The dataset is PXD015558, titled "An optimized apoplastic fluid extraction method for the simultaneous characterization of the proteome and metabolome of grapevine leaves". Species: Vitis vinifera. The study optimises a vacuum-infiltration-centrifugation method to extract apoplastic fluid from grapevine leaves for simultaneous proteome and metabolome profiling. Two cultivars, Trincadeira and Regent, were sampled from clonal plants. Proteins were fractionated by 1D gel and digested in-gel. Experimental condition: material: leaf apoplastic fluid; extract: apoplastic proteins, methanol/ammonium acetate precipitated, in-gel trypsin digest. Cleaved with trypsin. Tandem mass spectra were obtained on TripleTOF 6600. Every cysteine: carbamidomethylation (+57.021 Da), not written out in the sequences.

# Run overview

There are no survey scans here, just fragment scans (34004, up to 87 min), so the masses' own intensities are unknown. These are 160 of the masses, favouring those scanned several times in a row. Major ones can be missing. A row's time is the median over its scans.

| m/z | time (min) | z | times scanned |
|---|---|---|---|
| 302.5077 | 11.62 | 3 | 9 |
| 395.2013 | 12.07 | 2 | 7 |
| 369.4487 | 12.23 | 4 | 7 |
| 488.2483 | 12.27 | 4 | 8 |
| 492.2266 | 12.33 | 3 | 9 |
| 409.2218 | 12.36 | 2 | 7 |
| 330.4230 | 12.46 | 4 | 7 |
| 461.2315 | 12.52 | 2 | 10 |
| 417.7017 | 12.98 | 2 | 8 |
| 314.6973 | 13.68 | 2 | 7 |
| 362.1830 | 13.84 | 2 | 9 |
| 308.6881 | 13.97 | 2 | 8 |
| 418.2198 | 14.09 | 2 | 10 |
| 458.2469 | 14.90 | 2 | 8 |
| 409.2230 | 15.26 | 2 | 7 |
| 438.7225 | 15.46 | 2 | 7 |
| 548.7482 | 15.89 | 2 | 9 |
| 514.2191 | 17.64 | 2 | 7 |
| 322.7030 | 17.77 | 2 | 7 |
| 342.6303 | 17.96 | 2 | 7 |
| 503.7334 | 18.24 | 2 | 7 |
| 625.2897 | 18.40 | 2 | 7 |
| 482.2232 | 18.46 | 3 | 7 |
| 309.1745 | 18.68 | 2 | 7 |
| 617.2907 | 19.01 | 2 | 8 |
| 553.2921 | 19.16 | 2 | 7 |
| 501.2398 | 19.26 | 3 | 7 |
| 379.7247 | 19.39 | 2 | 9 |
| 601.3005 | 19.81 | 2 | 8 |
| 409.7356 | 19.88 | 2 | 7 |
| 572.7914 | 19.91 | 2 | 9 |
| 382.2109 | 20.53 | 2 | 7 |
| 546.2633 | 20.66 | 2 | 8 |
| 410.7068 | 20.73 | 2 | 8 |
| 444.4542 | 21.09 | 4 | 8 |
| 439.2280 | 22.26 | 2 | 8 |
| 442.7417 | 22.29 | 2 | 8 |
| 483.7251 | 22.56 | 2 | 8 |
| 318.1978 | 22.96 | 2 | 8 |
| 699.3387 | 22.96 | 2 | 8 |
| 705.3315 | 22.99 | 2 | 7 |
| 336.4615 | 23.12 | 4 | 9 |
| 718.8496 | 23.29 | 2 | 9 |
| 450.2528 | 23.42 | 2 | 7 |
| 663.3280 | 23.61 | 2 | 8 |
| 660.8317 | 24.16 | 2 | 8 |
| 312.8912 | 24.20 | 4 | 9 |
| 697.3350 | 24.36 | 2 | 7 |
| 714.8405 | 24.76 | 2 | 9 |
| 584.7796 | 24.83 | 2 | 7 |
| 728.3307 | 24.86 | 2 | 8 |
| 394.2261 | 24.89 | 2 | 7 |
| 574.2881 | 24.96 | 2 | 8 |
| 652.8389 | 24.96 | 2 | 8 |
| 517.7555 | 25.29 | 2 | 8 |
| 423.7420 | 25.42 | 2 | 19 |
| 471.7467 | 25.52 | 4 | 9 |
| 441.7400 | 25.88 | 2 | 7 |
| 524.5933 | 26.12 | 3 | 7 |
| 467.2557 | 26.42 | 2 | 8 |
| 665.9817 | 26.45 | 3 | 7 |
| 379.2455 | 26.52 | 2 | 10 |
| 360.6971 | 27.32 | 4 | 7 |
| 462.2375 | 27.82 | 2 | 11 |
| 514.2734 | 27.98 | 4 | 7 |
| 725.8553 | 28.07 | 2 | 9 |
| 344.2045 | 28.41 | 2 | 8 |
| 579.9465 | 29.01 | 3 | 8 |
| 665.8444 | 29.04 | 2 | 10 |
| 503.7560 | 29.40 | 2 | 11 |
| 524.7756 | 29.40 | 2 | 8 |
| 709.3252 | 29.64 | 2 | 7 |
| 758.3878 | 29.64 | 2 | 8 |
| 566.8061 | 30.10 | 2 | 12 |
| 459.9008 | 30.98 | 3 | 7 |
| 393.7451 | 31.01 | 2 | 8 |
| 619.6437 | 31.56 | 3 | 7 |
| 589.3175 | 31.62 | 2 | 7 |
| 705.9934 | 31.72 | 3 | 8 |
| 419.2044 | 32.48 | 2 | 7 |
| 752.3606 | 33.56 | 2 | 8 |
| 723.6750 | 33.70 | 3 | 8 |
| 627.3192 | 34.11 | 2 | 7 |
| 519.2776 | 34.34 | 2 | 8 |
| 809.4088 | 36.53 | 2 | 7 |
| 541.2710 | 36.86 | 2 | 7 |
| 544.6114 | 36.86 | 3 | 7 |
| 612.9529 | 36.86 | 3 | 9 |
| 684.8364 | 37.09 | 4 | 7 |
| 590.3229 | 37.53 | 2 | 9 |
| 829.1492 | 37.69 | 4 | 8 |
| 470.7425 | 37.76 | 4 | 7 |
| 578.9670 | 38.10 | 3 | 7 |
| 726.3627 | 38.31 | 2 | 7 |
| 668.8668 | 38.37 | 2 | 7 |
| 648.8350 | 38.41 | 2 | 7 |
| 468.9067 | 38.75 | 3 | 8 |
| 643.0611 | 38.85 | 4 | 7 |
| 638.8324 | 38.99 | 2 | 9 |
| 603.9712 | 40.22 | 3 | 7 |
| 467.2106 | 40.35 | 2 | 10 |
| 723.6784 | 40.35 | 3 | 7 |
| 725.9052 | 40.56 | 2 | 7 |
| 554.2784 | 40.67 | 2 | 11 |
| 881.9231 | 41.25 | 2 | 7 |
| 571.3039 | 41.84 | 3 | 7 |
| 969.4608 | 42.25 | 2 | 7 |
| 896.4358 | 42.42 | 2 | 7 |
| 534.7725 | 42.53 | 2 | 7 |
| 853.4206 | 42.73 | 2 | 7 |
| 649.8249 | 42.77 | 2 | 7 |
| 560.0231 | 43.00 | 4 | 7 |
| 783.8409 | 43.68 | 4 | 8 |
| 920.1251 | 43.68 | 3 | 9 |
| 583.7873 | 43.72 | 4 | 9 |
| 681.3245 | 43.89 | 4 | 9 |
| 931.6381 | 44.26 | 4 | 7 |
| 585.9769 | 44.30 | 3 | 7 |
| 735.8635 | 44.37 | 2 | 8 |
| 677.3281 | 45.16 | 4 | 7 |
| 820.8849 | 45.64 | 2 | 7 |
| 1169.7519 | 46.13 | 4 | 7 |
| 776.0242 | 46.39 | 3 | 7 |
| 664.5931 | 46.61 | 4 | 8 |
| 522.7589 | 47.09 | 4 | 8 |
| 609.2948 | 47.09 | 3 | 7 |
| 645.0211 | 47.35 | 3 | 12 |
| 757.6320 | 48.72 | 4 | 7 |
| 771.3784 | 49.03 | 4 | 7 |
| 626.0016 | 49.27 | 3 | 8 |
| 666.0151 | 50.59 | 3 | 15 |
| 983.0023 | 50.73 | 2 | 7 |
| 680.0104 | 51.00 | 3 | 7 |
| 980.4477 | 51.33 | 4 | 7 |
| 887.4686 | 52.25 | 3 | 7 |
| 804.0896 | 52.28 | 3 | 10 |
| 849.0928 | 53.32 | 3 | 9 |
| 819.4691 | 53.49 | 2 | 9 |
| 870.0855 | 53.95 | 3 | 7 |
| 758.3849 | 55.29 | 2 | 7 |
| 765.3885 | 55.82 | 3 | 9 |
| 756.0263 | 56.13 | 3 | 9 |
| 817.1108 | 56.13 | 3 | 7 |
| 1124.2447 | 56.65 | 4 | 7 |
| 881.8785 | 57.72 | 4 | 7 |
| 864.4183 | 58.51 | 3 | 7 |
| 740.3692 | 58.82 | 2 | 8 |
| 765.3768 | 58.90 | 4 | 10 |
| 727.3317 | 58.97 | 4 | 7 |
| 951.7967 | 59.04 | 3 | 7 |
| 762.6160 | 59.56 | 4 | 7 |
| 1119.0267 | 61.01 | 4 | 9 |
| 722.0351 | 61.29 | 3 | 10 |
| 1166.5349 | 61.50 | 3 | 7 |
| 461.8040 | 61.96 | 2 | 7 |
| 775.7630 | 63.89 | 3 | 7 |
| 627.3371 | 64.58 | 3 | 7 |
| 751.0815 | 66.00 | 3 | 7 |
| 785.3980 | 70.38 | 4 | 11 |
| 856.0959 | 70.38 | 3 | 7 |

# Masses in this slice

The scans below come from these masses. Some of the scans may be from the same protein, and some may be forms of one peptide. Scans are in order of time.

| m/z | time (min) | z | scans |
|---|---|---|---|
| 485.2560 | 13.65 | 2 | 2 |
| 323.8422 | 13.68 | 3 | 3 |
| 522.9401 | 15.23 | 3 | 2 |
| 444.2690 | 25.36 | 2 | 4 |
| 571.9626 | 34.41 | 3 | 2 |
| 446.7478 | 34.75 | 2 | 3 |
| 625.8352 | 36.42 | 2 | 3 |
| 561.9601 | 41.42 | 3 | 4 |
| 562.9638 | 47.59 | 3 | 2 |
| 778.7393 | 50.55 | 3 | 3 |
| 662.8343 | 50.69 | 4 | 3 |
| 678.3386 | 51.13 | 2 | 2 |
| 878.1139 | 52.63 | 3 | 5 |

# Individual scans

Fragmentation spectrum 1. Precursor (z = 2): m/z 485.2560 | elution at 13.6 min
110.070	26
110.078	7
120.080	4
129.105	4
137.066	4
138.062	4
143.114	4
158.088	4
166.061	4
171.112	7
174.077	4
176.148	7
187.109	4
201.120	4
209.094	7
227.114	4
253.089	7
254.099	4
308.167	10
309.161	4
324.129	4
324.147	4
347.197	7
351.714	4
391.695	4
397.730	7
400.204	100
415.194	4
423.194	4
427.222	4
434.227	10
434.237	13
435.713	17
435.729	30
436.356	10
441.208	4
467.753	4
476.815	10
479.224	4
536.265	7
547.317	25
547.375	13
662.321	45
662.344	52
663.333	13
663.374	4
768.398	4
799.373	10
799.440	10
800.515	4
Sequence: VAHDISTAR, probability 0.90
Fragment assignments:
- y3, 347.197
- y4, 434.237
- y5, 547.317
- y6, 662.344
- y7, 799.373
- y7++, 400.204
- y8++, 435.729
- b2, 171.112
- b3, 308.167
- b4, 423.194
- b5, 536.265
- y1-NH3, 158.088
- y7-NH3++, 391.695
- y8-NH3++, 427.222
- a2, 143.114
- int. IS, 201.120
- int. HD, 253.089
- int. AHD, 324.129
- immonium H, 110.070

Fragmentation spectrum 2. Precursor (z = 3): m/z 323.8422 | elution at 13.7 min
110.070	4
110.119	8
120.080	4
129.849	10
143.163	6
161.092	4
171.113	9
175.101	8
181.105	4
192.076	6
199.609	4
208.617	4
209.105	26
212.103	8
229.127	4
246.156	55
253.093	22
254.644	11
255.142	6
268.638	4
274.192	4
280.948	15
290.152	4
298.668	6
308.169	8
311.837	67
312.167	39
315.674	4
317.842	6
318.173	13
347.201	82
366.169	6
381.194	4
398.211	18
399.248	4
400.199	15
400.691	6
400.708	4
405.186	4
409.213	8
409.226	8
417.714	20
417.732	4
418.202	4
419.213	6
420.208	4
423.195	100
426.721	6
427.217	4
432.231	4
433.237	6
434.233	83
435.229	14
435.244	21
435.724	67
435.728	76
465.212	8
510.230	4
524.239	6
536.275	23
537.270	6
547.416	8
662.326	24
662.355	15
The same neutral mass as scan 1, in a different charge state and at about the same time. The peaks in common include scan 1's b3, b4, b5, y3, y4, y6, y7++ and y8++.
Sequence: VAHDISTAR, probability 0.99
Fragment assignments:
- y2, 246.156
- y3, 347.201
- y4, 434.233
- y6, 662.355
- y7++, 400.199
- y8++, 435.724
- b2, 171.113
- b3, 308.169
- b4, 423.195
- b4++, 212.103
- b5, 536.275
- b5++, 268.638
- b6++, 312.167
- b8++, 398.211
- y2-NH3, 229.127
- y4-H2O++, 208.617
- y4-NH3++, 209.105
- y8-H2O++, 426.721
- y8-NH3++, 427.217
- b3-H2O, 290.152
- b4-H2O, 405.186
- prec-H2O+++, 317.842
- prec-NH3+++, 318.173
- int. HD, 253.093
- immonium H, 110.070
- y7++ isotope, 400.708
- y4 isotope, 435.229
- y4 isotope, 435.244
- b5 isotope, 537.270

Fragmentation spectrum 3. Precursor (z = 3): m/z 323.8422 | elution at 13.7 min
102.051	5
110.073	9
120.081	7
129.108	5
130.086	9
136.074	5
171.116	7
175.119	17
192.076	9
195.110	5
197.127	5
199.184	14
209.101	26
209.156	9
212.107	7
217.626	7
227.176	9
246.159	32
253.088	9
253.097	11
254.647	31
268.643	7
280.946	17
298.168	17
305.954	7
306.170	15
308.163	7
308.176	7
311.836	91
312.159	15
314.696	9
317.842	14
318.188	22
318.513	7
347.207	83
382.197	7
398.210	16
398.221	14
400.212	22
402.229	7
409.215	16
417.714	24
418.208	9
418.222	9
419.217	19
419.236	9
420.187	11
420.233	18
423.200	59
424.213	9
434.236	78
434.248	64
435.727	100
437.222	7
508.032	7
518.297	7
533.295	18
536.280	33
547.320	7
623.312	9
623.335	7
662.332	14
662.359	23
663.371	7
The same precursor as scan 2 and at about the same time. The peaks in common include scan 2's b5++, b6++, b8++, y2, y3, y4, y6 and y8++.
Sequence: VAHDISTAR, probability 0.99
Fragment assignments:
- y1, 175.119
- y2, 246.159
- y3, 347.207
- y4, 434.236
- y4++, 217.626
- y5, 547.320
- y6, 662.359
- y7++, 400.212
- y8++, 435.727
- b2, 171.116
- b3, 308.176
- b4, 423.200
- b4++, 212.107
- b5, 536.280
- b5++, 268.643
- b6, 623.312
- b6++, 312.159
- b8++, 398.210
- y4-NH3++, 209.101
- prec-H2O+++, 317.842
- int. HD, 253.097
- int. AHDI, 437.222
- immonium H, 110.073
- y6 isotope, 663.371

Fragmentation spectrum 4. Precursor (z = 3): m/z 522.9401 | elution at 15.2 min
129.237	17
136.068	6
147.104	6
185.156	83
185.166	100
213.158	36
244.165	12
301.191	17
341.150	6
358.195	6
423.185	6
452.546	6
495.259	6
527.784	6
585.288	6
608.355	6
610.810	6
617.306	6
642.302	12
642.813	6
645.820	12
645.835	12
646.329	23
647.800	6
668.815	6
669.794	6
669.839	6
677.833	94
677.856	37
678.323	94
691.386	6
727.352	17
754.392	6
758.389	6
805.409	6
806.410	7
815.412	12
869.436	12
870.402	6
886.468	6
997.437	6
Sequence: LVANDGKNM[Oxidation]LHGGPK, probability 0.99
Fragment assignments:
- y2, 244.165
- y3, 301.191
- y4, 358.195
- y5, 495.259
- y6, 608.355
- y8, 869.436
- y10++, 527.784
- y11++, 585.288
- y12++, 642.302
- y13++, 677.833
- y14++, 727.352
- b2, 213.158
- y7-CH4SO, 691.386
- y13-CH4SO++, 645.835
- y13-H2O++, 668.815
- a2, 185.166
- y12++ isotope, 642.813
- y13++ isotope, 678.323

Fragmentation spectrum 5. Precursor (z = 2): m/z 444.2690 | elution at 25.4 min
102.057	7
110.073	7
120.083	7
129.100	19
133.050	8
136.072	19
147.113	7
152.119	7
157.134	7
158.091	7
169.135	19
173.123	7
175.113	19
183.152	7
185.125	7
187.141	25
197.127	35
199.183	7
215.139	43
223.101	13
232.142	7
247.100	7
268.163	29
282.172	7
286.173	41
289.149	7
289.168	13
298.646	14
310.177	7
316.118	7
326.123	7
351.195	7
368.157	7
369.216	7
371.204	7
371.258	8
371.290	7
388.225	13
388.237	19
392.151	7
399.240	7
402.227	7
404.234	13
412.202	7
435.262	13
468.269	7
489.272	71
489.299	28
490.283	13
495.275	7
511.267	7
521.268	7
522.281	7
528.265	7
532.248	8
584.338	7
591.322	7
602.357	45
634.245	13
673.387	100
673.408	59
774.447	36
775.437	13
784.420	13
Sequence: LTAITVGGR, probability 0.99
Fragment assignments:
- y1, 175.113
- y2, 232.142
- y3, 289.168
- y4, 388.225
- y5, 489.272
- y6, 602.357
- y7, 673.408
- y8, 774.447
- b2, 215.139
- b3, 286.173
- y1-NH3, 158.091
- y4-NH3, 371.204
- y6-H2O, 584.338
- b2-H2O, 197.127
- b3-H2O, 268.163
- a2, 187.141
- prec-H2O++, 435.262
- int. AI-CO, 157.134
- int. AI, 185.125
- y5 isotope, 490.283
- y8 isotope, 775.437

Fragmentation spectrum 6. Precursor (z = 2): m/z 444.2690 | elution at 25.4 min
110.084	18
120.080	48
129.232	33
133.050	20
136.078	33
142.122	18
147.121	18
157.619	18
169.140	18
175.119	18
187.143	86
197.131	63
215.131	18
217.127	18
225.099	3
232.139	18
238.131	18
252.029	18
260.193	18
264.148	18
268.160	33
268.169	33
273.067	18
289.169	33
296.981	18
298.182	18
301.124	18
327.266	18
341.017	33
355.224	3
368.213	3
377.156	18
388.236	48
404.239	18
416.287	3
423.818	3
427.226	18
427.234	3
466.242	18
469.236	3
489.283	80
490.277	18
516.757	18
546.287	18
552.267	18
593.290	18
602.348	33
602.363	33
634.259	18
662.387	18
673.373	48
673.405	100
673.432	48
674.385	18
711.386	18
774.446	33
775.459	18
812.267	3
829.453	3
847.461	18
The same precursor as scan 5 and at about the same time. Recurring here: that scan's y1, y2, y3, y4, y5, y6, y7 and y8.
Sequence: LTAITVGGR, probability 0.99
Fragment assignments:
- y1, 175.119
- y2, 232.139
- y3, 289.169
- y4, 388.236
- y5, 489.283
- y6, 602.363
- y7, 673.405
- y8, 774.446
- b2, 215.131
- b2-H2O, 197.131
- b3-H2O, 268.169
- a2, 187.143
- y8 isotope, 775.459

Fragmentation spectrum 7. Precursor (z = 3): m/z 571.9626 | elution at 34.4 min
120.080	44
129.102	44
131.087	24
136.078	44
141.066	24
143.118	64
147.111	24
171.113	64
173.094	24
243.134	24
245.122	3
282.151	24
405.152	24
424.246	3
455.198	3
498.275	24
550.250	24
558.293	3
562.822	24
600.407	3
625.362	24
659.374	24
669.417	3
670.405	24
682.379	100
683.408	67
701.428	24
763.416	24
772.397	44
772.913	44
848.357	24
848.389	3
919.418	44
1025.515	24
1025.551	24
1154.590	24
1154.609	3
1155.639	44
Sequence: AVFNKEDDIGTYTIK, probability 0.98
Fragment assignments:
- y1, 147.111
- y5, 625.362
- y6, 682.379
- y9, 1025.515
- y10, 1154.590
- y13++, 772.397
- b2, 171.113
- b8, 919.418
- y1-H2O, 129.102
- a2, 143.118
- immonium F, 120.080
- immonium Y, 136.078

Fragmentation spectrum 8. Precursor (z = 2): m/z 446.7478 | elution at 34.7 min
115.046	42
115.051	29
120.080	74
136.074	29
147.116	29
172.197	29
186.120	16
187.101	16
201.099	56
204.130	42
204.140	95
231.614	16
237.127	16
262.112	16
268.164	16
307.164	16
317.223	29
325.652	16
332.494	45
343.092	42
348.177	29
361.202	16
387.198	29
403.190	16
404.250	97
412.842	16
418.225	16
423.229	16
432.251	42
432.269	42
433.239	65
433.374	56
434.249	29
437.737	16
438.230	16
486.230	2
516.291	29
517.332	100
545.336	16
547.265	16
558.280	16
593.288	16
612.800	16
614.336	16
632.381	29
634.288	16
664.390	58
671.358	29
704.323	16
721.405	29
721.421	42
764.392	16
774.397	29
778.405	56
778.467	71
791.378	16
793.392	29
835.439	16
Sequence: GGGGFLSIGK, probability 0.99
Fragment assignments:
- y1, 147.116
- y2, 204.130
- y3, 317.223
- y4, 404.250
- y5, 517.332
- y6, 664.390
- y7, 721.421
- y7++, 361.202
- y8, 778.467
- y9, 835.439
- y9++, 418.225
- b2, 115.051
- y2-H2O, 186.120
- y2-NH3, 187.101
- b7-H2O, 558.280
- b8-H2O, 671.358
- prec-H2O++, 437.737
- prec-NH3++, 438.230
- int. GGF, 262.112
- immonium F, 120.080

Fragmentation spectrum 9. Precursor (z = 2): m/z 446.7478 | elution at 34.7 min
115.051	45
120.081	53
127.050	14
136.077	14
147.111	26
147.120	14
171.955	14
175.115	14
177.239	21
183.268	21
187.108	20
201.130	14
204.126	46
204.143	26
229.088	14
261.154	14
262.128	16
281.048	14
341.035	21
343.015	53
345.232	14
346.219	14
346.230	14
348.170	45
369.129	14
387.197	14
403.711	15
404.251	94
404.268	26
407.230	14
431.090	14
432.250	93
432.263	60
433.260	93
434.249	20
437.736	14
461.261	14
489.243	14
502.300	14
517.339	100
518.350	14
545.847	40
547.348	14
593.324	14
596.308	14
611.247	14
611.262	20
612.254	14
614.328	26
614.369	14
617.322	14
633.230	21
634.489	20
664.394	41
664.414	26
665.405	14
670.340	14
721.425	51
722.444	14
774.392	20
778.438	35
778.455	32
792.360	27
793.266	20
Same precursor as scan 8 and at about the same time. Recurring here: scan 8's b2, y1, y2, y4, y5, y6 and y7.
Sequence: GGGGFLSIGK, probability 0.99
Fragment assignments:
- y1, 147.111
- y2, 204.126
- y4, 404.251
- y5, 517.339
- y6, 664.394
- y7, 721.425
- y8, 778.438
- b2, 115.051
- b4, 229.088
- b6, 489.243
- y2-NH3, 187.108
- prec-H2O++, 437.736
- immonium F, 120.081
- y5 isotope, 518.350
- y6 isotope, 665.405

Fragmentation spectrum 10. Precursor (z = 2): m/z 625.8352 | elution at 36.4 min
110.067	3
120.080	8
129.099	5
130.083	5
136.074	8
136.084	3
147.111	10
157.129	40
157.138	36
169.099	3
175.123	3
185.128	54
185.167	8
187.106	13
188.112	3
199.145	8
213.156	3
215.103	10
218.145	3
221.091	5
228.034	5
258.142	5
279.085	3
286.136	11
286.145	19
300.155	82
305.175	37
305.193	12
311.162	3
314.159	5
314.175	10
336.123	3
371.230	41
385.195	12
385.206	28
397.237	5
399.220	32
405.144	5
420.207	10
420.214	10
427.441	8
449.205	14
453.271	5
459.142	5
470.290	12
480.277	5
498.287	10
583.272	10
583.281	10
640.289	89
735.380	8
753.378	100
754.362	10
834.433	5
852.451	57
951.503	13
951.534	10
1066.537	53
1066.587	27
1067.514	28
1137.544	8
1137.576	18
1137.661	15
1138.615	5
Sequence: LADVVLGYDSAK, probability 0.99
Fragment assignments:
- y1, 147.111
- y2, 218.145
- y3, 305.175
- y4, 420.207
- y5, 583.272
- y6, 640.289
- y7, 753.378
- y8, 852.451
- y9, 951.503
- y10, 1066.537
- y11, 1137.576
- b2, 185.128
- b3, 300.155
- b4, 399.220
- b5, 498.287
- y1-H2O, 129.099
- y1-NH3, 130.083
- y7-H2O, 735.380
- y8-H2O, 834.433
- b5-H2O, 480.277
- a2, 157.138
- a4, 371.230
- a5, 470.290
- int. VL-CO, 185.167
- int. DV-CO, 187.106
- int. VV, 199.145
- int. VL, 213.156
- int. DV, 215.103
- int. GY, 221.091
- int. ADV, 286.136
- int. DVV, 314.175
- int. GYD, 336.123
- int. ADVV, 385.206
- int. LGYD, 449.205
- immonium Y, 136.074
- int. DV-CO isotope, 188.112

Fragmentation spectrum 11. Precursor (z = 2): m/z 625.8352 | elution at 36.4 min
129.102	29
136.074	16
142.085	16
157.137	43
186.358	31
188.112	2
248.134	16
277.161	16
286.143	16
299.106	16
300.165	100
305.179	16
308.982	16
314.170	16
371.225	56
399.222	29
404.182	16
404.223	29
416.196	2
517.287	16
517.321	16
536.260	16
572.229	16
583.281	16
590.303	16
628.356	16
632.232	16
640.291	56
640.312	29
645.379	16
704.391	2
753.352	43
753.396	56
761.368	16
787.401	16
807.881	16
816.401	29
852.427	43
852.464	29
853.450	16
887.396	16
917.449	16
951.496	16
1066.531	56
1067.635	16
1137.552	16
Same precursor as scan 10 and at about the same time. Shared peaks include that scan's b4, y3, y5, y6, y8, y9, y10 and y11.
Sequence: LADVVLGYDSAK, probability 0.99
Fragment assignments:
- y3, 305.179
- y5, 583.281
- y6, 640.291
- y7, 753.396
- y8, 852.464
- y9, 951.496
- y10, 1066.531
- y11, 1137.552
- b3, 300.165
- b4, 399.222
- y1-H2O, 129.102
- a2, 157.137
- a4, 371.225
- int. ADV, 286.143
- int. DVV, 314.170
- immonium Y, 136.074

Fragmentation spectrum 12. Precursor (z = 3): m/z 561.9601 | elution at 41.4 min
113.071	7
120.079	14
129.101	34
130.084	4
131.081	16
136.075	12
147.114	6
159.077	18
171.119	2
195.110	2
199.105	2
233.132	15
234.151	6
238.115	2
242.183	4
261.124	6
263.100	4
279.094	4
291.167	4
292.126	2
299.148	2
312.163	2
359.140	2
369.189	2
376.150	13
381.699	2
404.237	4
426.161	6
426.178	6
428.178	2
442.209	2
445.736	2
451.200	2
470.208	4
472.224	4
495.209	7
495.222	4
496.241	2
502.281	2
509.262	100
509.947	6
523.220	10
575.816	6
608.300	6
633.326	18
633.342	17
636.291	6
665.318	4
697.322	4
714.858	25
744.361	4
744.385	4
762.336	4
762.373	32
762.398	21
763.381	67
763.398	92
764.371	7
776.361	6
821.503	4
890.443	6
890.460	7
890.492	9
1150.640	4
Sequence: GTPYDFLKPCTIGSK, probability 0.90
Fragment assignments:
- y1, 147.114
- y2, 234.151
- y3, 291.167
- y4, 404.237
- y6, 665.318
- y7, 762.373
- y7++, 381.699
- y8, 890.492
- y8++, 445.736
- y9++, 502.281
- y10, 1150.640
- y10++, 575.816
- y11++, 633.326
- y12++, 714.858
- y13++, 763.381
- y13+++, 509.262
- b2, 159.077
- b12++, 697.322
- y1-H2O, 129.101
- y1-NH3, 130.084
- y7-H2O, 744.361
- b3-H2O, 238.115
- b7-H2O, 776.361
- a2, 131.081
- int. PCT, 359.140
- int. PYD, 376.150
- int. YDF, 426.161
- int. PCTI, 472.224
- int. PYDF, 523.220
- int. PYDFL, 636.291
- immonium F, 120.079
- immonium Y, 136.075

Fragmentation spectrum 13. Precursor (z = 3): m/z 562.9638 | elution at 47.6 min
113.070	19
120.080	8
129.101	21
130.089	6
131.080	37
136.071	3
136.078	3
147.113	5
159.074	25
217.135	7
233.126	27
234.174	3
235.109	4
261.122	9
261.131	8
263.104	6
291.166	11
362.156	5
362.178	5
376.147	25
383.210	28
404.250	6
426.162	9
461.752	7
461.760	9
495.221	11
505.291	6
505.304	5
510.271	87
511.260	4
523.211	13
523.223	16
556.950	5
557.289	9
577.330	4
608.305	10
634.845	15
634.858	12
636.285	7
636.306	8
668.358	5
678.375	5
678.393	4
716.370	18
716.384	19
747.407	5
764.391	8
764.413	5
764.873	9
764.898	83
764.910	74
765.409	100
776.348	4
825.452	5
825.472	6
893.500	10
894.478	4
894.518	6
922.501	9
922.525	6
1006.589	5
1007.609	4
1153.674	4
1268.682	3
Sequence: GTPYDFLKPYTIGSK, probability 0.99
Fragment assignments:
- y1, 147.113
- y3, 291.166
- y4, 404.250
- y5, 505.304
- y6, 668.358
- y7, 765.409
- y7++, 383.210
- y8, 893.500
- y9, 1006.589
- y10, 1153.674
- y10++, 577.330
- y11, 1268.682
- y11++, 634.845
- y12++, 716.384
- y13++, 764.910
- b2, 159.074
- b8++, 461.752
- b9++, 510.271
- y1-H2O, 129.101
- y1-NH3, 130.089
- y7-H2O, 747.407
- b7-H2O, 776.348
- a2, 131.080
- prec-H2O+++, 556.950
- prec-NH3+++, 557.289
- int. PY-CO, 233.126
- int. DF-CO, 235.109
- int. PY, 261.122
- int. DF, 263.104
- int. PYD, 376.147
- int. YDF, 426.162
- int. PYDF, 523.223
- int. PYDFL, 636.306
- int. PYDFLK, 764.391
- immonium F, 120.080
- immonium Y, 136.078
- y8 isotope, 894.518
- y9 isotope, 1007.609

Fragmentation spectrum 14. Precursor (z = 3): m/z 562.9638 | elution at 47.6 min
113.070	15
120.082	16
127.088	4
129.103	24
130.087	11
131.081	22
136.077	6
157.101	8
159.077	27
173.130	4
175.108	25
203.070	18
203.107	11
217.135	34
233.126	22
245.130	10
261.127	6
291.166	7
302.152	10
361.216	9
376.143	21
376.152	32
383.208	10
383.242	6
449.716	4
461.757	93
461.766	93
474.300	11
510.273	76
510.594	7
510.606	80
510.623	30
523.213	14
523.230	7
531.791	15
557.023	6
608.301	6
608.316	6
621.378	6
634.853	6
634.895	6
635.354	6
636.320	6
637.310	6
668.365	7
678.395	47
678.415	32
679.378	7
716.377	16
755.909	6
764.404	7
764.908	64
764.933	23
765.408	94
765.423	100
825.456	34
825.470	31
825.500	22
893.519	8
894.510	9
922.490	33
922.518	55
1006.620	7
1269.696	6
Same precursor as scan 13 and at about the same time. Shared peaks include scan 13's y3, y6, y7, y7++, y8, y11++, y12++ and y13++.
Sequence: GTPYDFLKPYTIGSK, probability 0.99
Fragment assignments:
- y3, 291.166
- y6, 668.365
- y7, 765.408
- y7++, 383.208
- y8, 893.519
- y9, 1006.620
- y11++, 634.853
- y12++, 716.377
- y13++, 764.908
- b2, 159.077
- b8, 922.490
- b8++, 461.757
- b9++, 510.273
- y1-H2O, 129.103
- y1-NH3, 130.087
- y13-H2O++, 755.909
- a2, 131.081
- int. PYD, 376.152
- int. PYDF, 523.213
- int. PYDFLK, 764.404
- immonium F, 120.082
- immonium Y, 136.077
- y11++ isotope, 635.354
- y8 isotope, 894.510

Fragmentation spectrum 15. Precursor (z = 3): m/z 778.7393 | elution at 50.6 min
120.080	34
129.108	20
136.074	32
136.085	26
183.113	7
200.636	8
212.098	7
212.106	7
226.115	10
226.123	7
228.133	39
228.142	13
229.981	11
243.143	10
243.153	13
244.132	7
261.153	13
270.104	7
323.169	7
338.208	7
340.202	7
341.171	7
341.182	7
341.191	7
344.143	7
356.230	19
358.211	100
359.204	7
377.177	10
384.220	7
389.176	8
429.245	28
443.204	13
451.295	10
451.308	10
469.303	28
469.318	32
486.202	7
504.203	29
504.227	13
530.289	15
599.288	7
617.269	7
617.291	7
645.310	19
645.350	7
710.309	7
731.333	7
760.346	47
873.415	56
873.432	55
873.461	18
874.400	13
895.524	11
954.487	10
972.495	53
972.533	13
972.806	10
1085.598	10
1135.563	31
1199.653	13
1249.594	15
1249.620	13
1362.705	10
Sequence: INKLPSGFDINYVLDDTAPNK, probability 0.99
Fragment assignments:
- y2, 261.153
- y3, 358.211
- y4, 429.245
- y5, 530.289
- y6, 645.310
- y6++, 323.169
- y7, 760.346
- y8, 873.432
- y9, 972.495
- y10, 1135.563
- y11, 1249.594
- b2, 228.133
- b3, 356.230
- b4, 469.318
- b9, 972.533
- b10, 1085.598
- b11, 1199.653
- b12, 1362.705
- y2-H2O, 243.143
- y2-NH3, 244.132
- y3-H2O, 340.202
- y3-NH3, 341.182
- b3-H2O, 338.208
- b4-H2O, 451.308
- b9-H2O, 954.487
- int. PN, 212.106
- int. LDD, 344.143
- int. NYV, 377.177
- int. PSGF, 389.176
- int. PSGFD, 504.203
- int. PSGFDI, 617.291
- immonium F, 120.080
- immonium Y, 136.074

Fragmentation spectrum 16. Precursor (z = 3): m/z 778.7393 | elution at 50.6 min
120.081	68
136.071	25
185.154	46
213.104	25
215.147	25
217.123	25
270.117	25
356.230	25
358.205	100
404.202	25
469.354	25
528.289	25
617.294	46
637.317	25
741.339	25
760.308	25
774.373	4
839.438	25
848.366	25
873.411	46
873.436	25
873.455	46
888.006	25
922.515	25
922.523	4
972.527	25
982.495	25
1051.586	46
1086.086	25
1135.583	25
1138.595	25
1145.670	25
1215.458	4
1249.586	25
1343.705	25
The same precursor as scan 15 and at about the same time. Shared peaks include that scan's b3, b9, y3, y8, y10 and y11.
Sequence: INKLPSGFDINYVLDDTAPNK, probability 0.90
Fragment assignments:
- y3, 358.205
- y8, 873.436
- y10, 1135.583
- y11, 1249.586
- b3, 356.230
- b9, 972.527
- int. PSGFDI, 617.294
- immonium F, 120.081

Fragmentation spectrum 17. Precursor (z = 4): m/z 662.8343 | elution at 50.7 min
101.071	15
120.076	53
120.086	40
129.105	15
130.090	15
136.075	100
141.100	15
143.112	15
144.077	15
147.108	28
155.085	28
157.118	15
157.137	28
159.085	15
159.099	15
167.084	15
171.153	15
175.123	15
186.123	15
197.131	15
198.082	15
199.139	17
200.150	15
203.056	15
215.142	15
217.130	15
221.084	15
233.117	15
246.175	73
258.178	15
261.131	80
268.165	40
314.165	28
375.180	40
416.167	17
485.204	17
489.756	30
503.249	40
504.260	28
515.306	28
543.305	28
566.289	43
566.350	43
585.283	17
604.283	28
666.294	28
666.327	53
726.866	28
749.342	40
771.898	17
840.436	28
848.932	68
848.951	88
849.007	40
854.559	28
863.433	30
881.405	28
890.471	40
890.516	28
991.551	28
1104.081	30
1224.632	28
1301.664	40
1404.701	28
Sequence: M[Oxidation]LELYTNAPGLQFYTSNSLKDVK, probability 0.99
Fragment assignments:
- y1, 147.108
- y2, 246.175
- y8, 890.516
- y9, 991.551
- y11, 1301.664
- y13++, 771.898
- y15++, 848.951
- y15+++, 566.289
- b2, 261.131
- b4, 503.249
- b5, 666.327
- b7, 881.405
- y1-NH3, 130.090
- y15-NH3++, 840.436
- b2-CH4SO, 197.131
- b6-H2O, 749.342
- int. PGL, 268.165
- immonium Q, 101.071
- immonium Y, 136.075
- b4 isotope, 504.260

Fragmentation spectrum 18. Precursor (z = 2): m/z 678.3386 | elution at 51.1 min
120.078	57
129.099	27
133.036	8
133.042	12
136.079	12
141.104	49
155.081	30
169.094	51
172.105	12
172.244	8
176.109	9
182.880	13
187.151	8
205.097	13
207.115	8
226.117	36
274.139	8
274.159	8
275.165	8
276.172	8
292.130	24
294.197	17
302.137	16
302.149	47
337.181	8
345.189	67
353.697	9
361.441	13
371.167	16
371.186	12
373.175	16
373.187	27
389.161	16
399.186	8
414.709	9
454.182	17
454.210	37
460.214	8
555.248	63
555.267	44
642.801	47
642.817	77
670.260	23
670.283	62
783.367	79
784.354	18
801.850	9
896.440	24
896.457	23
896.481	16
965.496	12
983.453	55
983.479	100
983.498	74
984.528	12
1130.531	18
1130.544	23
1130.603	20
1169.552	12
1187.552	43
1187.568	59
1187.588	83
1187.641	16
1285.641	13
Sequence: APGFSILDTCFK, probability 0.99
Fragment assignments:
- y3, 454.210
- y4, 555.267
- y5, 670.283
- y6, 783.367
- y7, 896.457
- y8, 983.479
- y9, 1130.544
- y10, 1187.568
- y11++, 642.817
- b2, 169.094
- b3, 226.117
- b4, 373.187
- b5, 460.214
- y1-H2O, 129.099
- y2-H2O, 276.172
- y10-H2O, 1169.552
- a2, 141.104
- a4, 345.189
- int. PG, 155.081
- int. GF, 205.097
- int. GFS, 292.130
- int. PGF, 302.149
- immonium F, 120.078
- immonium C(cam), 133.042

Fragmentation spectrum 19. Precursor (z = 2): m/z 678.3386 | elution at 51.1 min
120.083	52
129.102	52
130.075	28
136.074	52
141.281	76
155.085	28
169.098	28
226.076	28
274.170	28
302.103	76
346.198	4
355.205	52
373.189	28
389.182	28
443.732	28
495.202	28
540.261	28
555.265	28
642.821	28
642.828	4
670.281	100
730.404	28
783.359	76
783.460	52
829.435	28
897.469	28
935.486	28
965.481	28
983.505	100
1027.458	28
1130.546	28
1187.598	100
The same precursor as scan 18 and at about the same time. Shared peaks include that scan's b2, b4, y4, y5, y6, y9 and y11++.
Sequence: APGFSILDTCFK, probability 0.99
Fragment assignments:
- y4, 555.265
- y5, 670.281
- y6, 783.359
- y8, 983.505
- y9, 1130.546
- y10, 1187.598
- y11++, 642.821
- b2, 169.098
- b4, 373.189
- y1-H2O, 129.102
- y8-H2O, 965.481
- int. PG, 155.085
- int. PGFS, 389.182
- immonium F, 120.083

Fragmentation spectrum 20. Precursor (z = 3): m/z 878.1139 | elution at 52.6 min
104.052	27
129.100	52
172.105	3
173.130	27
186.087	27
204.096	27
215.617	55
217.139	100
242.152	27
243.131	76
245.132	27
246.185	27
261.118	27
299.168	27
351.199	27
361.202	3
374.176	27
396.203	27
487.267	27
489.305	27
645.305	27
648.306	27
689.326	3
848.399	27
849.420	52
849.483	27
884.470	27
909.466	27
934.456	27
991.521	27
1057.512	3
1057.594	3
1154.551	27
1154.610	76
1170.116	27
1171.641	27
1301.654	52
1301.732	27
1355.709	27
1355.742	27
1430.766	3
Sequence: MLELYTNAPGLQFYTSNSLKDVK, probability 0.90
Fragment assignments:
- y2, 246.185
- y3, 361.202
- y4, 489.305
- y9, 991.521
- y10, 1154.610
- y11, 1301.654
- y16++, 884.470
- b2, 245.132
- b3, 374.176
- b4, 487.267
- y1-H2O, 129.100
- y3-H2O++, 172.105
- b7-NH3, 848.399
- a2, 217.139
- int. GLQ, 299.168
- immonium M, 104.052

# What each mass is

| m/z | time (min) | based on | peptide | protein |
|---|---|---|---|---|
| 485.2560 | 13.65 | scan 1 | VAHDISTAR | Aspartyl protease family protein (A0A438HRU0) |
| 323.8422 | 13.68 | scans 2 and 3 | VAHDISTAR | Aspartyl protease family protein (A0A438HRU0) |
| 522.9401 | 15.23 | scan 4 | LVANDGKNM[Oxidation]LHGGPK | Aldose 1-epimerase (A0ABY9DAB5) |
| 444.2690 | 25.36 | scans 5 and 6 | LTAITVGGR | Aspartyl protease family protein (A0A438HRU0) |
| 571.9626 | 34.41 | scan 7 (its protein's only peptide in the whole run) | AVFNKEDDIGTYTIK | Isoflavone reductase-like P3 (A0A438EKT0) (rests on one peptide) |
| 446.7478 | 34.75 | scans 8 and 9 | GGGGFLSIGK | Aspartyl protease family protein (A0A438HRU0) |
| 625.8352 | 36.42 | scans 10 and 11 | LADVVLGYDSAK | a variant or close relative of Aldose 1-epimerase (A0ABY9DAB5) |
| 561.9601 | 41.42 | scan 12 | GTPYDFLKPCTIGSK | Aldose 1-epimerase (A0ABY9DAB5) |
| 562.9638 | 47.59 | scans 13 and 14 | GTPYDFLKPYTIGSK | a variant or close relative of Aldose 1-epimerase (A0ABY9DAB5) |
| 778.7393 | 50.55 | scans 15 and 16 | INKLPSGFDINYVLDDTAPNK | Aldose 1-epimerase (A0ABY9DAB5) |
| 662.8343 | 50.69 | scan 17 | M[Oxidation]LELYTNAPGLQFYTSNSLKDVK | Aldose 1-epimerase (A0ABY9DAB5) |
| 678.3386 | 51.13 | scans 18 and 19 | APGFSILDTCFK | Aspartyl protease family protein (A0A438HRU0) |
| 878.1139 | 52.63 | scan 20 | MLELYTNAPGLQFYTSNSLKDVK | Aldose 1-epimerase (A0ABY9DAB5) |

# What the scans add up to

- Scans 1, 2, 3, 5, 6, 8, 9, 18 and 19: 4 peptides of Aspartyl protease family protein (VvCHDp000181_6, A0A438HRU0). These scans cover residues 289-298, 325-333, 380-391 and 452-460 of its 469 residues.
- Scans 4, 10, 11, 12, 13, 14, 15, 16, 17 and 20: 6 peptides of Aldose 1-epimerase (VitviT2T_022600, A0ABY9DAB5) or of its close relatives.